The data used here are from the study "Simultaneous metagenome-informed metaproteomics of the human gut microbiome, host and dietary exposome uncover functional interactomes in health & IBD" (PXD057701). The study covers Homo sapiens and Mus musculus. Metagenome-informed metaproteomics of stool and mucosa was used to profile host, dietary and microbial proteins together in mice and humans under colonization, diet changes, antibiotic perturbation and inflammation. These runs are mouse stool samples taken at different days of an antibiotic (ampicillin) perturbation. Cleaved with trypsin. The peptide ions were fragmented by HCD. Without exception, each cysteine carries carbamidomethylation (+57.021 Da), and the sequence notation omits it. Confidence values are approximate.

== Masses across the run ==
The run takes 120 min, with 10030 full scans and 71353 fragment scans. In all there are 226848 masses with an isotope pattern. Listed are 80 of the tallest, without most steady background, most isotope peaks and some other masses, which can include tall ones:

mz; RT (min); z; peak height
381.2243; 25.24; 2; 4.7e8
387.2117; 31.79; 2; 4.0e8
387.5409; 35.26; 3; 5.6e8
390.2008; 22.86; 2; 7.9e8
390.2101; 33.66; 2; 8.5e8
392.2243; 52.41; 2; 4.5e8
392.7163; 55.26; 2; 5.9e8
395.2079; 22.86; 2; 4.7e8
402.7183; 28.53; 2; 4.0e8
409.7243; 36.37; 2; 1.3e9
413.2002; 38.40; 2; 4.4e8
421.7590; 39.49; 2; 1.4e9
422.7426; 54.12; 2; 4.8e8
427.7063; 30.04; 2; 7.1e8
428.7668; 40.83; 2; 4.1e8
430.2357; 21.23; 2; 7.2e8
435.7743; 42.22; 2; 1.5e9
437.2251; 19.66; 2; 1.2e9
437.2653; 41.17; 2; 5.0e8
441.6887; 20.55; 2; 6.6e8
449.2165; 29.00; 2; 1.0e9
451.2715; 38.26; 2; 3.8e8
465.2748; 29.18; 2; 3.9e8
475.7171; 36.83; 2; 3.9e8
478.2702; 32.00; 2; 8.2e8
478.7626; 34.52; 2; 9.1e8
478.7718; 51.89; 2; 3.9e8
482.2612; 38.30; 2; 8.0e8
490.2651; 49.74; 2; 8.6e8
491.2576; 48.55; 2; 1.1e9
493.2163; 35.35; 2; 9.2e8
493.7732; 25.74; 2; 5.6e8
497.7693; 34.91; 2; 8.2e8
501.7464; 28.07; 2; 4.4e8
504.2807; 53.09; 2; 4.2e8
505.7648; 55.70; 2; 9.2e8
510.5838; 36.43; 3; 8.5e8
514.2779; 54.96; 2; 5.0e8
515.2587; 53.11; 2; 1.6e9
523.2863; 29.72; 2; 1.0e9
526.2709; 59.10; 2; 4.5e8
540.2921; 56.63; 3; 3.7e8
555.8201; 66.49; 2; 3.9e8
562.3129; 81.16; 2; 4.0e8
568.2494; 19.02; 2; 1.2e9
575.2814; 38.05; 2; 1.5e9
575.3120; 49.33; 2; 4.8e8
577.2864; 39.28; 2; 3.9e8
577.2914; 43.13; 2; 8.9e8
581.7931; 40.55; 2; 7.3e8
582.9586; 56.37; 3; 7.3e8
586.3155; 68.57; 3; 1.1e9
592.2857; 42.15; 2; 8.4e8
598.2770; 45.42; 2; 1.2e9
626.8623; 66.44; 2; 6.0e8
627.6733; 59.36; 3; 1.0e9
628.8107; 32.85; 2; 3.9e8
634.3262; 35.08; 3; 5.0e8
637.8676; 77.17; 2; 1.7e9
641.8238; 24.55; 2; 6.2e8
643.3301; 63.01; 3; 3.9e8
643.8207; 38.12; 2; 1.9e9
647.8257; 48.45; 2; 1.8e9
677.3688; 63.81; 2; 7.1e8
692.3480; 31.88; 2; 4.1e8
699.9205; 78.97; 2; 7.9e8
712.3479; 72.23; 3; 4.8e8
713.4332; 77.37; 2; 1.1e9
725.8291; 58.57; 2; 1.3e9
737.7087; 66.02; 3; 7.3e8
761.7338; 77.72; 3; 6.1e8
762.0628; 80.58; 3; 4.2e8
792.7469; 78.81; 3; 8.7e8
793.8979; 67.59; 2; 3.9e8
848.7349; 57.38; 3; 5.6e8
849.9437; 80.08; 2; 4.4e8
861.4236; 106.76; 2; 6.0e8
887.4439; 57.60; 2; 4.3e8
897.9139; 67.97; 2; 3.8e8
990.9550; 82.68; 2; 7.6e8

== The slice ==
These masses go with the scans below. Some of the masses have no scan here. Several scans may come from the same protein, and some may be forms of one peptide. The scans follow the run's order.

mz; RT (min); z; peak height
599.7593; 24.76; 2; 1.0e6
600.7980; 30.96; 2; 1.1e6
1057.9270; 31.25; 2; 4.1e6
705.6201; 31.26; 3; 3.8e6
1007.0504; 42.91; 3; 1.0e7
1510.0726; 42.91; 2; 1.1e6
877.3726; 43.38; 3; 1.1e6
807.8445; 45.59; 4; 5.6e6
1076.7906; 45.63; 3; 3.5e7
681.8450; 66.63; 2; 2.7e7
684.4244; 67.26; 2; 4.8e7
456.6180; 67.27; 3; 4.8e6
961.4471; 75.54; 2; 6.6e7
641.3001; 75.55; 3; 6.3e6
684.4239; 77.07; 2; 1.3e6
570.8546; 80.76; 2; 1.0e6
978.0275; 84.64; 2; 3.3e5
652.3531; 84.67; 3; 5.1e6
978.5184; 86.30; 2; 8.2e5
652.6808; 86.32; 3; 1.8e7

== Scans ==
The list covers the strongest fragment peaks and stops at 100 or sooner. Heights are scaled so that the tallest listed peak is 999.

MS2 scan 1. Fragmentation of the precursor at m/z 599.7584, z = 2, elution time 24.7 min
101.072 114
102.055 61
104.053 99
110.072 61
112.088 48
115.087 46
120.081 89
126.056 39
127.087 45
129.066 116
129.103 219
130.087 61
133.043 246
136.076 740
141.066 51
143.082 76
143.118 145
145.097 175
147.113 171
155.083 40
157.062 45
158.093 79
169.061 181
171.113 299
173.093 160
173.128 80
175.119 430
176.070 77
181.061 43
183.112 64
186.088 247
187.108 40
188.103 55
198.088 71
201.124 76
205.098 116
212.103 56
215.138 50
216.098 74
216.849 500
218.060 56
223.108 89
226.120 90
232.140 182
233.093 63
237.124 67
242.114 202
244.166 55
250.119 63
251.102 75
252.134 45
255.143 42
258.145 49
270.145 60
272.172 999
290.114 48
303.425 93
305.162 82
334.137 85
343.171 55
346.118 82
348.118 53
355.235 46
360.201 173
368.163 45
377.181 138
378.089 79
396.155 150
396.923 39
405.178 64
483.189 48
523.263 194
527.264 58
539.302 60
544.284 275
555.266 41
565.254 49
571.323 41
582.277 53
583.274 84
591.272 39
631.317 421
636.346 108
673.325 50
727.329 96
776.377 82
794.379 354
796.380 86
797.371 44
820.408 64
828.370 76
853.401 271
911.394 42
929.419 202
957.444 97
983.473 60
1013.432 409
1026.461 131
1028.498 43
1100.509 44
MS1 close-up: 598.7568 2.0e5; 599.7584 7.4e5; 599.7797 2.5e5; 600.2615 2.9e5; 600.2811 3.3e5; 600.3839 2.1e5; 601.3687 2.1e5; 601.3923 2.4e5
First choice: GQCGCLYQGR
Assignment confidence: 0.99
From: Mucin-2 (Fcgbp, E9Q9C6, Mus musculus)
What each peak is: 101.072: Imm-Q; 112.088: Imm-R-NH3; 133.043: Imm-C(cam); 136.076: Imm-Y; 158.093: a2; 169.061: b2-NH3; 175.119: y1; 186.088: b2; 232.140: y2; 343.171: y3-NH3; 346.118: b3; 360.201: y3; 378.089: int. CGC; 523.263: y4; 636.346: y5; 796.380: y6; 853.401: y7; 1013.432: y8

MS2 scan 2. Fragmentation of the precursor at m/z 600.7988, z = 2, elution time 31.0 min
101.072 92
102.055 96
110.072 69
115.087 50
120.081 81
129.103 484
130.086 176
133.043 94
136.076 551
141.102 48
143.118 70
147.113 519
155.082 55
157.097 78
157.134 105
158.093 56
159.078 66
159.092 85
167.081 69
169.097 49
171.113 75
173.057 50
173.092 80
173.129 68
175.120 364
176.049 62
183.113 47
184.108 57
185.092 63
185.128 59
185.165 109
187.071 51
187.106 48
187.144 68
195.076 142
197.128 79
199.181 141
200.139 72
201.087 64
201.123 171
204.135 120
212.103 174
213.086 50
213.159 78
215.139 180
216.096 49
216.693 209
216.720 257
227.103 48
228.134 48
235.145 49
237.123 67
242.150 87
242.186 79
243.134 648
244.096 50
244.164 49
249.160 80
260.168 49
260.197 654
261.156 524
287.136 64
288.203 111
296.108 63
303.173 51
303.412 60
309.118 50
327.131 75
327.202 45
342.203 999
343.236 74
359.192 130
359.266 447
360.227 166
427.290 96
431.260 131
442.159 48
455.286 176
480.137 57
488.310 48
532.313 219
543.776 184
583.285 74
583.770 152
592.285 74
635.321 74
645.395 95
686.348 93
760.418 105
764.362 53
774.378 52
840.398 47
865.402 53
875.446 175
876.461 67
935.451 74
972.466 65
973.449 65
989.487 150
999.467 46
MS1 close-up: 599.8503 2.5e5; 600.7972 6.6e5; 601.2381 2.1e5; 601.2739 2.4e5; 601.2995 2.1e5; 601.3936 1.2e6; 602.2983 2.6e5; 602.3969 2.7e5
First choice: NPNDDLTAVGGK
Assignment confidence: 0.99
From: Mucin-2 (Fcgbp, E9Q9C6, Mus musculus)
What each peak is: 129.103: y1-H2O; 130.086: y1-NH3; 147.113: y1; 184.108: a2; 187.106: y2-NH3; 195.076: b2-NH3; 204.135: y2; 212.103: b2; 228.134: int. AVG; 261.156: y3; 309.118: b3-NH3; 327.131: int. PND; 360.227: y4; 431.260: y5; 442.159: int. PNDD; 532.313: y6; 543.776: y11²⁺; 592.285: parent-NH3²⁺; 645.395: y7; 760.418: y8; 875.446: y9; 972.466: y10-NH3; 989.487: y10

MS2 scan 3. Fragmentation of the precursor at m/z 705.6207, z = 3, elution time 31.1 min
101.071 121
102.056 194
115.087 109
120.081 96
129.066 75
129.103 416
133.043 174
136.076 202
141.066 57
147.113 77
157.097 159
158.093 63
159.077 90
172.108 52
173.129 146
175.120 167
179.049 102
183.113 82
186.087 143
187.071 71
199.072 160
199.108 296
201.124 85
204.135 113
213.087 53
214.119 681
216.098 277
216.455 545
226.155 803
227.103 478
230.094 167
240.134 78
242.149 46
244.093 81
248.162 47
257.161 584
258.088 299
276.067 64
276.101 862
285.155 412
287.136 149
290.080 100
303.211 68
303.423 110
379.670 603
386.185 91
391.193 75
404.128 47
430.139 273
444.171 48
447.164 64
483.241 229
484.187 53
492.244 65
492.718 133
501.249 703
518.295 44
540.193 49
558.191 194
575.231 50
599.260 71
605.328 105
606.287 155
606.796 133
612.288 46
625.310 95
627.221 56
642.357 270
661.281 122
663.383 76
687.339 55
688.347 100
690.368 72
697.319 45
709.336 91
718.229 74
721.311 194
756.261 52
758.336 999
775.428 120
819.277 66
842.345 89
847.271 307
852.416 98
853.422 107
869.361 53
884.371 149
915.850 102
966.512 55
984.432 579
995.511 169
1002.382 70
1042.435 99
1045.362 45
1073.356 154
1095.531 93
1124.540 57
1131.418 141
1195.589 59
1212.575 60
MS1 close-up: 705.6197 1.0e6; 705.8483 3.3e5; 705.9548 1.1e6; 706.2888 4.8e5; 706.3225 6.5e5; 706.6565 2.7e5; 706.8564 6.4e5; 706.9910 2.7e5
First choice: VGGAPGCDQCEPEPCPKPC
Assignment confidence: 0.99
From: Mucin-2 (Fcgbp, E9Q9C6, Mus musculus)
What each peak is: 101.071: Imm-Q; 102.056: Imm-E; 129.103: a2; 133.043: Imm-C(cam); 157.097: b2; 179.049: y1; 186.087: int. GGA; 214.119: b3; 257.161: a4; 276.101: y2; 285.155: b4; 379.670: y6²⁺; 386.185: y3-H2O; 430.139: int. PGCD; 483.241: y4-H2O; 484.187: int. PEPC; 492.718: y8²⁺; 501.249: y4; 599.260: b7; 661.281: y5; 709.336: int. PEPCPK; 718.229: int. PGCDQC; 758.336: y6; 842.345: b9; 869.361: y7-H2O; 915.850: y15²⁺; 984.432: y8; 1002.382: b10; 1131.418: b11

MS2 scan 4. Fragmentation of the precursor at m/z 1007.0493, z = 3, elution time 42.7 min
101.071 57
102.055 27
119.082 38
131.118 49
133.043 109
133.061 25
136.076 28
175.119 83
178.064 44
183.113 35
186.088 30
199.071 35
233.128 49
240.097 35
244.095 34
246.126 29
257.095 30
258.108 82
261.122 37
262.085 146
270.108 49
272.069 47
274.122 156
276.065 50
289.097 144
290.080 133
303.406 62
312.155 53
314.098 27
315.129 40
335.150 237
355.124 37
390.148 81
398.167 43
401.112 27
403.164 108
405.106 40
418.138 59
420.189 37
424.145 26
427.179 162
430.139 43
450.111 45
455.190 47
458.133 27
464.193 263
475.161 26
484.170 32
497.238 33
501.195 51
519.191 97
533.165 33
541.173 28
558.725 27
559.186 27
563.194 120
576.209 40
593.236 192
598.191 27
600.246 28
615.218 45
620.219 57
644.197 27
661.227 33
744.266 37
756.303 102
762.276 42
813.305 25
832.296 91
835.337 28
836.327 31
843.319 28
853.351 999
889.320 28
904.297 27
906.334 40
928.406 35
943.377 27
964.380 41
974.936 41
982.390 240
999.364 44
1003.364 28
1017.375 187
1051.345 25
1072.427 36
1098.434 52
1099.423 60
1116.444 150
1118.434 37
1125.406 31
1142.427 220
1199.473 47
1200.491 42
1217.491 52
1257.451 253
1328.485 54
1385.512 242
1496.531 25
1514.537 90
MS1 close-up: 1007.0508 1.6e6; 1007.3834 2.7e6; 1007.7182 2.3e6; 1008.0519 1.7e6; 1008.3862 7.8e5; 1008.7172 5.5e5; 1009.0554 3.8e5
First choice: LCECGPDGQVTCQEGADCEPYEECR
Assignment confidence: 0.99
From: Mucin-2 (Fcgbp, E9Q9C6, Mus musculus)
What each peak is: 101.071: Imm-Q; 102.055: Imm-E; 133.043: Imm-C(cam); 136.076: Imm-Y; 175.119: y1; 186.088: int. GQ; 233.128: int. PY-CO; 240.097: int. QE-H2O; 244.095: int. GAD; 246.126: a2; 258.108: int. QE; 261.122: int. PY; 262.085: int. TC; 270.108: int. GPD; 272.069: int. CE-H2O; 274.122: b2; 276.065: int. DC; 289.097: int. CQ; 290.080: int. CE; 315.129: int. QEG; 335.150: y2; 398.167: int. PDGQ; 403.164: b3; 405.106: int. DCE; 418.138: int. CQE; 427.179: y6²⁺; 430.139: int. CGPD; 450.111: int. CEC; 464.193: y3; 475.161: int. CQEG; 497.238: int. PDGQV; 519.191: int. TCQE; 563.194: b4; 576.209: y4-NH3; 593.236: y4; 620.219: b5; 756.303: y5; 832.296: b7; 835.337: y6-H2O; 836.327: y6-NH3; 853.351: y6; 889.320: b8; 964.380: y7-H2O; 982.390: y7; 999.364: b9-H2O; 1017.375: b9; 1098.434: b10-H2O; 1099.423: b10-NH3; 1116.444: b10; 1125.406: y8-NH3; 1142.427: y8; 1199.473: b11-H2O; 1217.491: b11; 1257.451: y9; 1328.485: y10; 1385.512: y11; 1496.531: y12-H2O

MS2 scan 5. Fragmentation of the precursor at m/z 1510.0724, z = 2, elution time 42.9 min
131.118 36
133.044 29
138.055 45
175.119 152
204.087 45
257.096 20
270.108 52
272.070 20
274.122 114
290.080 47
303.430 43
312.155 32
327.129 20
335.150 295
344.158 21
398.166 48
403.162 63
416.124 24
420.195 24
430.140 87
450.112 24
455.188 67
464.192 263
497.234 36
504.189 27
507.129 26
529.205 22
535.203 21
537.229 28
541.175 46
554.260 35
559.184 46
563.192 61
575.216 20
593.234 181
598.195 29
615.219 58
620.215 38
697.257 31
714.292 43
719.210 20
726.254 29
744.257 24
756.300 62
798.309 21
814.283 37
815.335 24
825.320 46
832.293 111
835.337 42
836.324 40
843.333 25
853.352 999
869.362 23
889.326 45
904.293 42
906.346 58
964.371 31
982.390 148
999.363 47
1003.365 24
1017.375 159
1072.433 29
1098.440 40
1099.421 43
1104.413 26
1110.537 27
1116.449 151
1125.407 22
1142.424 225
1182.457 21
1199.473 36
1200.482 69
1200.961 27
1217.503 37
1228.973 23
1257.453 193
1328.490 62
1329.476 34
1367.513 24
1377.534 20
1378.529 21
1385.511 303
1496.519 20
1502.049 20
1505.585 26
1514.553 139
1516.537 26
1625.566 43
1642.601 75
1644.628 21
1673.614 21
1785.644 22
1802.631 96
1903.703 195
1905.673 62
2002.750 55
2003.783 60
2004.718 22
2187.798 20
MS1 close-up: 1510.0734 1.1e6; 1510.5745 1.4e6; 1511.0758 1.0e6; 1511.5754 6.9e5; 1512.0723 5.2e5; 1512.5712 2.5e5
Same neutral mass as scan 4, in a different charge state and at about the same time. Shared peaks include that scan's y4, y5, y6, y7, y8, y9, y10 and y11.
First choice: LCECGPDGQVTCQEGADCEPYEECR
Assignment confidence: 0.99
From: Mucin-2 (Fcgbp, E9Q9C6, Mus musculus)
What each peak is: 133.044: Imm-C(cam); 175.119: y1; 270.108: int. GPD; 272.070: int. CE-H2O; 274.122: b2; 290.080: int. CE; 327.129: int. GPDG; 335.150: y2; 398.166: int. PDGQ; 403.162: b3; 430.140: int. CGPD; 450.112: int. CEC; 464.192: y3; 497.234: int. PDGQV; 507.129: int. CECG; 535.203: a4; 563.192: b4; 575.216: y4-H2O; 593.234: y4; 620.215: b5; 756.300: y5; 814.283: b7-H2O; 832.293: b7; 835.337: y6-H2O; 836.324: y6-NH3; 853.352: y6; 889.326: b8; 964.371: y7-H2O; 982.390: y7; 999.363: b9-H2O; 1017.375: b9; 1098.440: b10-H2O; 1099.421: b10-NH3; 1116.449: b10; 1125.407: y8-NH3; 1142.424: y8; 1199.473: b11-H2O; 1200.482: y20²⁺; 1217.503: b11; 1228.973: y21²⁺; 1257.453: y9; 1328.490: y10; 1367.513: y11-H2O; 1377.534: b12; 1378.529: b12 13C; 1385.511: y11; 1496.519: y12-H2O; 1505.585: b13; 1514.553: y12; 1625.566: y13-NH3; 1642.601: y13; 1673.614: b15-H2O; 1785.644: y14-NH3; 1802.631: y14; 1903.703: y15; 2002.750: y16

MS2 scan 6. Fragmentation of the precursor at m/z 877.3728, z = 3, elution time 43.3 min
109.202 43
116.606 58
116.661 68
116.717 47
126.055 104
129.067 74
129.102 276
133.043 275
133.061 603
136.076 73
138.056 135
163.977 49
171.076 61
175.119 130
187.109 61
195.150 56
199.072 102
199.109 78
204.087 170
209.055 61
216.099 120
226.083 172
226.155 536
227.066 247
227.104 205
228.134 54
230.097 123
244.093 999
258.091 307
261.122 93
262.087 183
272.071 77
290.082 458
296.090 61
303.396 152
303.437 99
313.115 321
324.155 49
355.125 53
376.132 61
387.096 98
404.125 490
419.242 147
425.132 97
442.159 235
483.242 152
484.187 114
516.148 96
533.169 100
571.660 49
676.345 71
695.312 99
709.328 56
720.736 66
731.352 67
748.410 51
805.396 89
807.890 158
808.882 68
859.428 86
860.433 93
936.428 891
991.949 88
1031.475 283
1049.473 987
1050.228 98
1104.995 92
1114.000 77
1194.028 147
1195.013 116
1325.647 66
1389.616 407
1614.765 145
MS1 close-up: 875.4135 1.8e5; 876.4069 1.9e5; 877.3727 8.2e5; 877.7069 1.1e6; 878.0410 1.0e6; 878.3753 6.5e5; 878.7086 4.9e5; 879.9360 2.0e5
First choice: DQCEPEPCPKPCTPEEQEPFR
Assignment confidence: 0.99
From: Mucin-2 (Fcgbp, E9Q9C6, Mus musculus)
What each peak is: 133.043: Imm-C(cam); 175.119: y1; 199.109: int. TP; 216.099: a2; 226.083: b2-H2O; 226.155: int. PK; 227.066: b2-NH3; 227.104: int. EP; 230.097: int. PC-CO; 244.093: b2; 258.091: int. PC; 262.087: int. CT; 272.071: int. CE-H2O; 290.082: int. CE; 324.155: int. PEP; 376.132: a3; 387.096: b3-NH3; 404.125: b3; 419.242: y3; 483.242: int. PCPK; 484.187: int. PEPC; 516.148: b4-NH3; 533.169: b4; 676.345: y5; 695.312: y11²⁺; 807.890: y13²⁺; 936.428: y15²⁺; 991.949: y16-H2O²⁺; 1031.475: y8; 1049.473: y17²⁺; 1104.995: y18-H2O²⁺; 1114.000: y18²⁺; 1389.616: y11; 1614.765: y13

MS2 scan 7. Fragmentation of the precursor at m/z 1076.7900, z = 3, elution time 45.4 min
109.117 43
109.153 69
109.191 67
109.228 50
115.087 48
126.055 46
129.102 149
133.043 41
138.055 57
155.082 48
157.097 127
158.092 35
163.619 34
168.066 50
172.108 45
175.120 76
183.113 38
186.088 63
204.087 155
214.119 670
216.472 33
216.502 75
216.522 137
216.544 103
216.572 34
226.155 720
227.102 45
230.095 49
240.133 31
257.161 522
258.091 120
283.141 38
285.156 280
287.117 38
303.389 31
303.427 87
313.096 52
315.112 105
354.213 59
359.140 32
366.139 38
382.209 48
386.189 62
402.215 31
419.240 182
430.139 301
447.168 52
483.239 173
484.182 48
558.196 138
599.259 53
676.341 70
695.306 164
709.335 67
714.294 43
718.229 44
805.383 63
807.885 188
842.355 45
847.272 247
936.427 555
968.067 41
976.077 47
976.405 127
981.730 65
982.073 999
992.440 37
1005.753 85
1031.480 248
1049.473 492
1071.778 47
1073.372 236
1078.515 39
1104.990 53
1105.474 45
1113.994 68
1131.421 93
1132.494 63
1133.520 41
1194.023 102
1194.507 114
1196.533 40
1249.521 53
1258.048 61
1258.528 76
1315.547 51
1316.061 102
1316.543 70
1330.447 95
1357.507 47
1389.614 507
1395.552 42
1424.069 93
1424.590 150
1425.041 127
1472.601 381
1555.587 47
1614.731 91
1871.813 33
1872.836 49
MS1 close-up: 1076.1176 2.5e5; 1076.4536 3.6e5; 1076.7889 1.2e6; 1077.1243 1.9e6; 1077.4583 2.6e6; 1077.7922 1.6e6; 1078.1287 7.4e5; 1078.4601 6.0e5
Compared with scan 6, this peptide measures about 598.25 Da heavier. Recurring here: scan 6's y5, y8, y11, y11²⁺, y13²⁺, y15²⁺, y17²⁺ and y18²⁺. Moved by the same mass: that scan's b2 to 842.355 (b9 here), b4 to 1131.421 (b11 here).
First choice: VGGAPGCDQCEPEPCPKPCTPEEQEPFR
Assignment confidence: 0.99
From: Mucin-2 (Fcgbp, E9Q9C6, Mus musculus)
What each peak is: 129.102: a2; 133.043: Imm-C(cam); 155.082: int. PG; 157.097: b2; 158.092: y1-NH3; 175.120: y1; 186.088: int. GGA; 214.119: b3; 226.155: int. PK; 227.102: int. EP; 230.095: int. PC-CO; 257.161: a4; 258.091: int. PC; 283.141: int. GGAP; 285.156: b4; 315.112: int. PGC; 354.213: a5; 359.140: int. PCT; 382.209: b5; 386.189: int. CPK; 402.215: y3-NH3; 419.240: y3; 430.139: int. PGCD; 483.239: int. PCPK; 558.196: int. PGCDQ; 599.259: b7; 676.341: y5; 695.306: y11²⁺; 709.335: int. PEPCPK; 714.294: b8; 718.229: int. PGCDQC; 805.383: y6; 807.885: y13²⁺; 842.355: b9; 936.427: y15²⁺; 992.440: y16-NH3²⁺; 1005.753: y25³⁺; 1031.480: y8; 1049.473: y17²⁺; 1104.990: y18-H2O²⁺; 1105.474: y18-NH3²⁺; 1113.994: y18²⁺; 1131.421: b11; 1194.023: y19²⁺; 1249.521: y20-NH3²⁺; 1258.048: y20²⁺; 1315.547: y21²⁺; 1357.507: b13; 1389.614: y11; 1395.552: y22²⁺; 1424.069: y23²⁺; 1472.601: y24²⁺

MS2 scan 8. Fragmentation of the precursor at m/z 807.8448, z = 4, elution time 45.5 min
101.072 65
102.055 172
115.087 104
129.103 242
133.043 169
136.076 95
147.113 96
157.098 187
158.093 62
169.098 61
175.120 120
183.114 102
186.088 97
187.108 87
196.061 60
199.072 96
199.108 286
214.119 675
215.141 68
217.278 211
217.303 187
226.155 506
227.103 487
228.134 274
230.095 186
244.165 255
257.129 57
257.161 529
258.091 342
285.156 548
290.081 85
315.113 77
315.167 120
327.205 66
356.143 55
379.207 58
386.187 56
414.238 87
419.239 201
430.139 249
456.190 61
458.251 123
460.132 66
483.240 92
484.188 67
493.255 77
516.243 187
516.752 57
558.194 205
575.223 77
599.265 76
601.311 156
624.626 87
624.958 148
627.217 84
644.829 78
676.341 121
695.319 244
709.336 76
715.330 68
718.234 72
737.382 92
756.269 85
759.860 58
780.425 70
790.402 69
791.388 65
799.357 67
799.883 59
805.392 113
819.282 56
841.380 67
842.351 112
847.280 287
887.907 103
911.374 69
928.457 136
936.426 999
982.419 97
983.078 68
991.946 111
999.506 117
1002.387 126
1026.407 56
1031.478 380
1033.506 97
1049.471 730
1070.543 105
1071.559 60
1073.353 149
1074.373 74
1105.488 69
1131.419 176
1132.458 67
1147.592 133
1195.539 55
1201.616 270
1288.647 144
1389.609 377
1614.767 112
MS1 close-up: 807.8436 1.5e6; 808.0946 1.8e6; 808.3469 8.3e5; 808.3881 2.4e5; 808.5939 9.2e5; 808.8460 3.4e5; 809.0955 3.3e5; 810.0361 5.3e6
The same neutral mass as scan 7, in a different charge state and at about the same time. Recurring here: scan 7's y3, y5, y6, y8, y11, y11²⁺, y15²⁺ and y17²⁺.
First choice: VGGAPGCDQCEPEPCPKPCTPEEQEPFR
Assignment confidence: 0.99
From: Mucin-2 (Fcgbp, E9Q9C6, Mus musculus)
What each peak is: 101.072: Imm-Q; 102.055: Imm-E; 129.103: a2; 133.043: Imm-C(cam); 157.098: b2; 158.093: y1-NH3; 175.120: y1; 186.088: int. GGA; 214.119: b3; 257.161: a4; 285.156: b4; 315.113: int. PGC; 356.143: int. EPE; 386.187: int. CPK; 419.239: y3; 430.139: int. PGCD; 456.190: int. PCTP; 483.240: int. PCPK; 484.188: int. PEPC; 516.243: y8²⁺; 599.265: b7; 624.626: y15³⁺; 624.958: y15³⁺ 13C; 676.341: y5; 695.319: y11²⁺; 709.336: int. PEPCPK; 718.234: int. PGCDQC; 799.357: y13-NH3²⁺; 805.392: y6; 842.351: b9; 887.907: y14²⁺; 911.374: b17-H2O²⁺; 936.426: y15²⁺; 991.946: y16-H2O²⁺; 1002.387: b10; 1031.478: y8; 1049.471: y17²⁺; 1105.488: y18-NH3²⁺; 1131.419: b11; 1389.609: y11; 1614.767: y13

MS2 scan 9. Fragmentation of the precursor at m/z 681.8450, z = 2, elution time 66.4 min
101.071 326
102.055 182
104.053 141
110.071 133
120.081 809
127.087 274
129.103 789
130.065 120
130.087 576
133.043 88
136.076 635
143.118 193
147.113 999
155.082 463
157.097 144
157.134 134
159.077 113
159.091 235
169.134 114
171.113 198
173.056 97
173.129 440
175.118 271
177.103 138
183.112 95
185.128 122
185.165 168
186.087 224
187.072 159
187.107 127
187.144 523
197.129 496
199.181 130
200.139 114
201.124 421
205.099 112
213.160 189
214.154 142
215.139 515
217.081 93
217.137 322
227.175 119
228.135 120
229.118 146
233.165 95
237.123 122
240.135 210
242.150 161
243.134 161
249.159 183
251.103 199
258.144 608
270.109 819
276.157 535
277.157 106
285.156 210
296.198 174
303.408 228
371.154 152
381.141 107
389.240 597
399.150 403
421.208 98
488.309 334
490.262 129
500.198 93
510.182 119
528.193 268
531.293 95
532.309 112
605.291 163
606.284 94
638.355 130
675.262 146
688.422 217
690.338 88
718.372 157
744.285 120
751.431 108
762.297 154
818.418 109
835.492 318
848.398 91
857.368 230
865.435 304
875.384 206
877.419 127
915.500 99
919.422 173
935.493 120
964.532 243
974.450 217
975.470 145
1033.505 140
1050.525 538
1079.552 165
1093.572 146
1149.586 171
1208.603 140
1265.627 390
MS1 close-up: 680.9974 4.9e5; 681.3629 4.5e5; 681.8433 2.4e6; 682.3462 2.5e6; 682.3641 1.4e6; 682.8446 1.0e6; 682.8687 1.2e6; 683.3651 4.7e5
First choice: PGDEEFSIVLEK
Assignment confidence: 0.99
From: Mucin-2 (Fcgbp, E9Q9C6, Mus musculus)
What each peak is: 102.055: Imm-E; 120.081: Imm-F; 127.087: a2; 129.103: y1-H2O; 130.087: y1-NH3; 147.113: y1; 155.082: b2; 258.144: y2-H2O; 270.109: b3; 276.157: y2; 371.154: a4; 381.141: b4-H2O; 389.240: y3; 399.150: b4; 488.309: y4; 500.198: a5; 510.182: b5-H2O; 528.193: b5; 675.262: b6; 688.422: y6; 744.285: b7-H2O; 762.297: b7; 835.492: y7; 857.368: b8-H2O; 875.384: b8; 964.532: y8; 974.450: b9; 1093.572: y9; 1208.603: y10; 1265.627: y11

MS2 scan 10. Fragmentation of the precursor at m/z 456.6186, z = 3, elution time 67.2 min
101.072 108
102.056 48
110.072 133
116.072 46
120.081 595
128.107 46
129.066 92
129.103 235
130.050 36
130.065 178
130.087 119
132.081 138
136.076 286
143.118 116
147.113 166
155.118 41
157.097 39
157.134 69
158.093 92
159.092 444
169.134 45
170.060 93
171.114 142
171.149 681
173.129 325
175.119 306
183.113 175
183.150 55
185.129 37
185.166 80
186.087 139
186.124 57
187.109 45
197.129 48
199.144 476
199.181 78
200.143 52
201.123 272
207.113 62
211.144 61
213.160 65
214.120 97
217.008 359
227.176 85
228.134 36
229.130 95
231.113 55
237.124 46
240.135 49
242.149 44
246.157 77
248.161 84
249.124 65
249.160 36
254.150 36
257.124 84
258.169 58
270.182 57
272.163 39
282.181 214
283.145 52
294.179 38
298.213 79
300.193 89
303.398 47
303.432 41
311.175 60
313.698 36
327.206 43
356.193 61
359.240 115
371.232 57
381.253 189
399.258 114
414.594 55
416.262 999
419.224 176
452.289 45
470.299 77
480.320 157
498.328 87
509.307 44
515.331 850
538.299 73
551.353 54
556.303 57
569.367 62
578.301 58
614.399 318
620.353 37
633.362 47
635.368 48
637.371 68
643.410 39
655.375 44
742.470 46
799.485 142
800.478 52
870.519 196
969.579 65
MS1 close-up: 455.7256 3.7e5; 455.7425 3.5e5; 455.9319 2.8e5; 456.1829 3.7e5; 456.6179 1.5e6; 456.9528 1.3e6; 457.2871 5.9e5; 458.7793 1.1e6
First choice: VVVTVAGQVVGLAR
Assignment confidence: 0.99
From: Mucin-2 (Fcgbp, E9Q9C6, Mus musculus)
What each peak is: 101.072: Imm-Q; 129.066: int. AG; 129.103: int. VG-CO; 143.118: int. VA-CO; 157.097: int. VG; 157.134: int. LA-CO; 158.093: y1-NH3; 171.114: int. VA; 171.149: a2; 173.129: int. VT-CO; 175.119: y1; 183.113: int. VT-H2O; 185.129: int. LA; 186.087: int. GQ; 199.144: b2; 201.123: int. VT; 228.134: int. QV; 229.130: y2-NH3; 242.149: int. GLA; 246.157: y2; 254.150: int. TVA-H2O; 257.124: int. AGQ; 258.169: y5²⁺; 270.182: int. VGL; 272.163: int. TVA; 282.181: int. VVT-H2O; 298.213: b3; 300.193: int. VVT; 327.206: int. QVV; 356.193: int. VAGQ; 359.240: y3; 371.232: int. VTVA; 381.253: b4-H2O; 399.258: b4; 416.262: y4; 480.320: b5-H2O; 498.328: b5; 515.331: y5; 551.353: b6-H2O; 569.367: b6; 614.399: y6; 799.485: y8; 870.519: y9; 969.579: y10

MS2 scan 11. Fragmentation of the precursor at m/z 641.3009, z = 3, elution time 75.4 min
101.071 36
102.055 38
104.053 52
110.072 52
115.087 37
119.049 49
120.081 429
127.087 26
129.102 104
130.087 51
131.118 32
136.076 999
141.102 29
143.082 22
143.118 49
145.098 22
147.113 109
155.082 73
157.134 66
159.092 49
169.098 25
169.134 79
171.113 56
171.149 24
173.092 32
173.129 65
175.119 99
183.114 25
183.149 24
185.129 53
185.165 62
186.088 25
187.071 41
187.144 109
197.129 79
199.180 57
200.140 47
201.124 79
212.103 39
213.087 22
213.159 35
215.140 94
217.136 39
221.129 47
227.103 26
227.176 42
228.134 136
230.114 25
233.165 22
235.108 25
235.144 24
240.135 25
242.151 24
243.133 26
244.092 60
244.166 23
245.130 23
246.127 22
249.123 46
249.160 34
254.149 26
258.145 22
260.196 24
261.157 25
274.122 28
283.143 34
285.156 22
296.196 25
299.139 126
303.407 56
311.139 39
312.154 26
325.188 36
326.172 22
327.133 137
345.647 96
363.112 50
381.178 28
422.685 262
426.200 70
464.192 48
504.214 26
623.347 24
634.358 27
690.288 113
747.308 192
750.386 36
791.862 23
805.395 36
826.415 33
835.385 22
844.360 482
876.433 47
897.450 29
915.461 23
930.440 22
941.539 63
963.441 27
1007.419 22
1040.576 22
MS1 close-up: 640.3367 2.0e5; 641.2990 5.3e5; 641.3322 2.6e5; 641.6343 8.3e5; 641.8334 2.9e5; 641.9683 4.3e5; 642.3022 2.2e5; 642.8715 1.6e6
First choice: YYVLGATFYPGPECER
Assignment confidence: 0.99
From: Mucin-2 (Fcgbp, E9Q9C6, Mus musculus)
What each peak is: 102.055: Imm-E; 120.081: Imm-F; 127.087: int. PG-CO; 136.076: Imm-Y; 143.118: int. LG-CO; 145.098: int. AT-CO; 155.082: int. PG; 171.113: int. LG; 173.092: int. AT; 175.119: y1; 185.165: int. VL-CO; 212.103: int. GAT-H2O; 213.159: int. VL; 221.129: int. TF-CO; 227.103: int. PE; 230.114: int. GAT; 242.151: int. LGA; 249.123: int. TF; 283.143: int. FY-CO; 299.139: a2; 311.139: int. FY; 327.133: b2; 345.647: y5²⁺; 381.178: int. PGPE; 422.685: y7²⁺; 426.200: b3; 464.192: y3; 504.214: y8²⁺; 690.288: y5; 747.308: y6; 750.386: b7-H2O; 844.360: y7; 897.450: b8-H2O; 915.461: b8; 1007.419: y8

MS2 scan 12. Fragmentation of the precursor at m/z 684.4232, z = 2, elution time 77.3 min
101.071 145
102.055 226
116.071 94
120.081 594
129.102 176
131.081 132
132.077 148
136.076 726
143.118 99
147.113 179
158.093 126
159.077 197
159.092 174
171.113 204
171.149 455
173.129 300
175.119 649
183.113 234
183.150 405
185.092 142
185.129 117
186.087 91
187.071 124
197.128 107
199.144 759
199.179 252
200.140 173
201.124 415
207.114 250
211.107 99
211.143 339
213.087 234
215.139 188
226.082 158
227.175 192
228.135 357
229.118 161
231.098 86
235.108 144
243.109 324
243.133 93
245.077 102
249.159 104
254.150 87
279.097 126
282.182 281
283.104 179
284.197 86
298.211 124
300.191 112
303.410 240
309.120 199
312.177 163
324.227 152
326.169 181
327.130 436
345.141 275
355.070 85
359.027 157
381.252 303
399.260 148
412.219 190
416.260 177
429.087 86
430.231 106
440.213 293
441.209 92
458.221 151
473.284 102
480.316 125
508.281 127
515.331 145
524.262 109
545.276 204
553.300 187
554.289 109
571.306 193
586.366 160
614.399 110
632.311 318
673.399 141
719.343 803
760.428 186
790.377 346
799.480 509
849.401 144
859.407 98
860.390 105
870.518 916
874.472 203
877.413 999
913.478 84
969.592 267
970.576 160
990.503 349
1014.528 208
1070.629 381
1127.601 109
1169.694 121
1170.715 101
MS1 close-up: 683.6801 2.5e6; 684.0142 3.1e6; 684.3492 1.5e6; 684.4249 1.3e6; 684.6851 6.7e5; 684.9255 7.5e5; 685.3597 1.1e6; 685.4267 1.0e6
Same neutral mass as scan 10, in a different charge state, but 10 min later. The peaks in common include scan 10's b4, y1, y4, y5, y6, y8, y9 and y10.
First choice: VVVTVAGQVVGLAR
Assignment confidence: 0.99
From: Mucin-2 (Fcgbp, E9Q9C6, Mus musculus)
What each peak is: 101.071: Imm-Q; 158.093: y1-NH3; 171.149: a2; 175.119: y1; 199.144: b2; 228.135: int. VAG; 282.182: int. VVT-H2O; 298.211: b3; 300.191: int. VVT; 381.252: b4-H2O; 399.260: b4; 416.260: y4; 480.316: b5-H2O; 515.331: y5; 614.399: y6; 799.480: y8; 870.518: y9; 969.592: y10; 1070.629: y11; 1169.694: y12
Probably co-isolated: ETNLLYDPLLSASSNQQR, charge 3, m/z 683.68; its peaks: 231.098: b2; 345.141: b3; 458.221: b4; 545.276: y4; 571.306: b5; 632.311: y5; 719.343: y6; 790.377: y7; 849.401: b7; 877.413: y8; 990.503: y9

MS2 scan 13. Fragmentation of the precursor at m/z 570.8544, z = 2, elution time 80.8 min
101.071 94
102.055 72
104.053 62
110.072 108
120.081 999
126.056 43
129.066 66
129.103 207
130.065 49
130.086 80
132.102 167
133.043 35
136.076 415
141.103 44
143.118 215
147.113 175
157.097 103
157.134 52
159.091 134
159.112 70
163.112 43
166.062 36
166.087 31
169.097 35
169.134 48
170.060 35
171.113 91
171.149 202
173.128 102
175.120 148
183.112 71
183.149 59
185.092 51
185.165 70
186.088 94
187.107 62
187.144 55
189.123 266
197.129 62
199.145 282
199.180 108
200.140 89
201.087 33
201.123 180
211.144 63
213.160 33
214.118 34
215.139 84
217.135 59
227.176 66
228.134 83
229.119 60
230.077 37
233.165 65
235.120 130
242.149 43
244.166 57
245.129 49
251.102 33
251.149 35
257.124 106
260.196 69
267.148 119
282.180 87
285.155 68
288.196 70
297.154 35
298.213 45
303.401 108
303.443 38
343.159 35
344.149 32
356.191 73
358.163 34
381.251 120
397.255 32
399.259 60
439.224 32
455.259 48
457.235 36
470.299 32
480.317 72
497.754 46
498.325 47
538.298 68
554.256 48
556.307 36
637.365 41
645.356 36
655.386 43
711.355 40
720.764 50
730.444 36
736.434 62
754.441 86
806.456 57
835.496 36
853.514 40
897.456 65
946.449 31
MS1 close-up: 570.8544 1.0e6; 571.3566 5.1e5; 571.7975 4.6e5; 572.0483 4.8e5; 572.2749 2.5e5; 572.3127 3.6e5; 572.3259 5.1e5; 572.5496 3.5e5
Against scan 12, this peptide measures about 227.14 Da lighter. The peaks in common include scan 12's b2, b3 and b4. Shifted by that mass: that scan's y4 to 189.123 (y2 here), y5 to 288.196 (y3 here).
First choice: VVVTVAGQVVGL
Assignment confidence: 0.99
From: Mucin-2 (Fcgbp, E9Q9C6, Mus musculus)
What each peak is: 101.071: Imm-Q; 132.102: y1; 171.113: y2-H2O; 171.149: a2; 189.123: y2; 199.145: b2; 288.196: y3; 298.213: b3; 381.251: b4-H2O; 399.259: b4; 480.317: b5-H2O; 498.325: b5; 736.434: b8-H2O; 754.441: b8; 835.496: b9-H2O; 853.514: b9

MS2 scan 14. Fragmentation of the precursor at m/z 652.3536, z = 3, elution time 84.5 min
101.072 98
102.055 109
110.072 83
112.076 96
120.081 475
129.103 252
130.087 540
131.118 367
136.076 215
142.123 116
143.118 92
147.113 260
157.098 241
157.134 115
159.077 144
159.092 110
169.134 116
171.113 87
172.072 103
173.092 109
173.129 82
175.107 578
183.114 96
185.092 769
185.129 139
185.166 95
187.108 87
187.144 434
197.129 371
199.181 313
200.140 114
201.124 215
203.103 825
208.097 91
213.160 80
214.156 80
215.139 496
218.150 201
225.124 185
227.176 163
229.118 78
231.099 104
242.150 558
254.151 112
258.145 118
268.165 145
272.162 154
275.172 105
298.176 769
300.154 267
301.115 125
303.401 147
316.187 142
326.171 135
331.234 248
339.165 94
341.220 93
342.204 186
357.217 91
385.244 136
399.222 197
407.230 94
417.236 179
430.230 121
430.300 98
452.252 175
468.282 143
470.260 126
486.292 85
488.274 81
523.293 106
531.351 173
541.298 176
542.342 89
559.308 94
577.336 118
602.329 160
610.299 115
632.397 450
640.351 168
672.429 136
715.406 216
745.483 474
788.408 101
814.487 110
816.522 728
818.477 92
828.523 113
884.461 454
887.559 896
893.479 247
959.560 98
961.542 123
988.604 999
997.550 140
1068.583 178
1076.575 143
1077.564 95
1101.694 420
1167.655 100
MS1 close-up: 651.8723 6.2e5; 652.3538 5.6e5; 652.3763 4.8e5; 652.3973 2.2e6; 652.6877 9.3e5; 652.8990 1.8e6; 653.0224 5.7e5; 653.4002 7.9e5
First choice: LQVNGEFVALPFHLDQK
Assignment confidence: 0.99
From: Mucin-2 (Fcgbp, E9Q9C6, Mus musculus)
What each peak is: 101.072: Imm-Q; 102.055: Imm-E; 110.072: Imm-H; 120.081: Imm-F; 129.103: y1-H2O; 130.087: y1-NH3; 147.113: y1; 214.156: a2; 225.124: b2-NH3; 242.150: b2; 258.145: y2-NH3; 275.172: y2; 341.220: b3; 884.461: y7; 997.550: y8; 1068.583: y9; 1167.655: y10
Probably co-isolated: TTLTAAITTVLAK, charge 2, m/z 652.40; its peaks: 203.103: b2; 218.150: y2; 316.187: b3; 331.234: y3; 417.236: b4; 430.300: y4; 488.274: b5; 531.351: y5; 559.308: b6; 632.397: y6; 745.483: y7; 816.522: y8; 887.559: y9; 988.604: y10; 1101.694: y11

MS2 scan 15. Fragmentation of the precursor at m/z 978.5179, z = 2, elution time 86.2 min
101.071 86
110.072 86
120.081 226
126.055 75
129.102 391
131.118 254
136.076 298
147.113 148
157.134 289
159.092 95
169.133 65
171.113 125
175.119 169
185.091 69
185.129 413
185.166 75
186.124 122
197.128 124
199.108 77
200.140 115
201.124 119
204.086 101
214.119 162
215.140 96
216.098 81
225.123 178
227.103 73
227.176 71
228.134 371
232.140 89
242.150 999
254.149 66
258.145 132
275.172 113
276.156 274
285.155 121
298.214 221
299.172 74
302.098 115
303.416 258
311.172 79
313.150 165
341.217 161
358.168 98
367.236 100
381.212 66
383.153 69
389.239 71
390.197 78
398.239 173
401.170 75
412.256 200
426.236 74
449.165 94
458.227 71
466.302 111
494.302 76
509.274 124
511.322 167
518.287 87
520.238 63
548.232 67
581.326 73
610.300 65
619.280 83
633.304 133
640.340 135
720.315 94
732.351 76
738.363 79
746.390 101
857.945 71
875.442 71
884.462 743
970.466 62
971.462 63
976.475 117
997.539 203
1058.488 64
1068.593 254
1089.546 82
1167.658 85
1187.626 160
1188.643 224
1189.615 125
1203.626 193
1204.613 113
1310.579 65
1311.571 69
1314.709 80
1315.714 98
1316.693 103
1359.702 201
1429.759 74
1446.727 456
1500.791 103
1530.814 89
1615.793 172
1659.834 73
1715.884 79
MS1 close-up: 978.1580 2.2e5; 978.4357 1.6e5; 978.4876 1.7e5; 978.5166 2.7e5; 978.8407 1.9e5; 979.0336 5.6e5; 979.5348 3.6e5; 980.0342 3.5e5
Compared with scan 14, the neutral mass is about 0.98 Da heavier. The peaks in common include scan 14's b2, b3, y1, y2, y7, y8, y9 and y10.
First choice: LQVN[Deamidated]GEFVALPFHLDQK
Assignment confidence: 0.98
From: Mucin-2 (Fcgbp, E9Q9C6, Mus musculus)
What each peak is: 101.071: Imm-Q; 110.072: Imm-H; 120.081: Imm-F; 129.102: y1-H2O; 147.113: y1; 225.123: b2-NH3; 242.150: b2; 258.145: y2-NH3; 275.172: y2; 302.098: int. N[Deamidated]GE; 341.217: b3; 390.197: y3; 401.170: int. VN[Deamidated]GE; 449.165: int. N[Deamidated]GEF; 610.300: int. PFHLD; 640.340: y5; 857.945: y15²⁺; 884.462: y7; 997.539: y8; 1068.593: y9; 1167.658: y10; 1314.709: y11; 1315.714: y11 13C; 1316.693: b12; 1500.791: y13; 1615.793: y14

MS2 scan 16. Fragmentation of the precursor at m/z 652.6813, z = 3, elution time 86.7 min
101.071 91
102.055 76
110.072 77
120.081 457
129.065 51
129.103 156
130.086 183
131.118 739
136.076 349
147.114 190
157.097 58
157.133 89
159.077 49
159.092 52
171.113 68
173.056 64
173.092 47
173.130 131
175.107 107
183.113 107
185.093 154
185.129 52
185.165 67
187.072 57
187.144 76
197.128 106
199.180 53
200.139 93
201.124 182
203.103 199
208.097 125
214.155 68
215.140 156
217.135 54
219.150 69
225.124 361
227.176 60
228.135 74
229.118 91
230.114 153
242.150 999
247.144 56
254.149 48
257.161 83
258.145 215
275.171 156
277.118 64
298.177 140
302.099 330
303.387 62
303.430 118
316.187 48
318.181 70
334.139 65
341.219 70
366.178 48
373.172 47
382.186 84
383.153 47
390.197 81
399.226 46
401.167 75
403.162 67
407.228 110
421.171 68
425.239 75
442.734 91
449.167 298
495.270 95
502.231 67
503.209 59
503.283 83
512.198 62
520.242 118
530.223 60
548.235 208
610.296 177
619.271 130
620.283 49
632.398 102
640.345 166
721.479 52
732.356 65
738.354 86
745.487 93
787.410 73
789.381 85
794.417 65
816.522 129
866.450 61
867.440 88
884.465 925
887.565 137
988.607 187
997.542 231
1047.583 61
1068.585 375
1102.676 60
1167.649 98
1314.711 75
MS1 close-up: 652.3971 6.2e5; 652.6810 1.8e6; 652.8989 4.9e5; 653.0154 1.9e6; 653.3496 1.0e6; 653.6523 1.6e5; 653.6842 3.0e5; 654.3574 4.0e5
The same neutral mass as scan 15, at another charge and at about the same time. Shared peaks include that scan's y2, y3, y5, y7, y8, y9, y10 and y11.
First choice: LQVN[Deamidated]GEFVALPFHLDQK
Assignment confidence: 0.95
From: Mucin-2 (Fcgbp, E9Q9C6, Mus musculus)
What each peak is: 101.071: Imm-Q; 102.055: Imm-E; 110.072: Imm-H; 120.081: Imm-F; 129.103: y1-H2O; 130.086: y1-NH3; 147.114: y1; 214.155: a2; 225.124: b2-NH3; 242.150: b2; 257.161: y2-H2O; 258.145: y2-NH3; 275.171: y2; 302.099: int. N[Deamidated]GE; 318.181: int. FVA; 334.139: int. GEF; 341.219: b3; 366.178: int. HLD; 373.172: y3-NH3; 382.186: int. PFH; 390.197: y3; 401.167: int. VN[Deamidated]GE; 442.734: y7²⁺; 449.167: int. N[Deamidated]GEF; 495.270: int. LPFH; 503.283: y4; 610.296: int. PFHLD; 640.345: y5; 738.354: int. PFHLDQ; 787.410: y6; 789.381: b7; 866.450: y7-H2O; 867.440: y7-NH3; 884.465: y7; 997.542: y8; 1068.585: y9; 1167.649: y10; 1314.711: y11

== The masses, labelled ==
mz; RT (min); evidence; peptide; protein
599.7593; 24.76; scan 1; GQCGCLYQGR; Fcgbp
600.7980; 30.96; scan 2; NPNDDLTAVGGK; Fcgbp
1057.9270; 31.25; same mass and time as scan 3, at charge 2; VGGAPGCDQCEPEPCPKPC; Fcgbp
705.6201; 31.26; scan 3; VGGAPGCDQCEPEPCPKPC; Fcgbp
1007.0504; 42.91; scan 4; LCECGPDGQVTCQEGADCEPYEECR; Fcgbp
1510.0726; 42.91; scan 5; LCECGPDGQVTCQEGADCEPYEECR; Fcgbp
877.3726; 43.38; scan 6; DQCEPEPCPKPCTPEEQEPFR; Fcgbp
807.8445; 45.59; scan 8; VGGAPGCDQCEPEPCPKPCTPEEQEPFR; Fcgbp
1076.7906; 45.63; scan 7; VGGAPGCDQCEPEPCPKPCTPEEQEPFR; Fcgbp
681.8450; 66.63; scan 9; PGDEEFSIVLEK; Fcgbp
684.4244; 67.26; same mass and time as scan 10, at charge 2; VVVTVAGQVVGLAR; Fcgbp
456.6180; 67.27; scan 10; VVVTVAGQVVGLAR; Fcgbp
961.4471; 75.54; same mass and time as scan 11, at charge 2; YYVLGATFYPGPECER; Fcgbp
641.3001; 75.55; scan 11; YYVLGATFYPGPECER; Fcgbp
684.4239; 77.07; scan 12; VVVTVAGQVVGLAR; Fcgbp
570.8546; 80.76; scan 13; VVVTVAGQVVGL; Fcgbp
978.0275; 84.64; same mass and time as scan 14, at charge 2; LQVNGEFVALPFHLDQK; Fcgbp
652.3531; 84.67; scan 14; LQVNGEFVALPFHLDQK; Fcgbp
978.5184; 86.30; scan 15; LQVN[Deamidated]GEFVALPFHLDQK; Fcgbp
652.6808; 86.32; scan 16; LQVN[Deamidated]GEFVALPFHLDQK; Fcgbp

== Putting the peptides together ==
- Scans 1, 2, 3, 4, 5, 6, 7, 8, 9, 10, 11, 12, 13, 14, 15 and 16: 11 peptides of Mucin-2 (Fcgbp, E9Q9C6, Mus musculus). These scans cover residues 1731-1747, 1797-1808, 1814-1841, 1968-2018, 2068-2079 and 2088-2101 of its 2583 residues.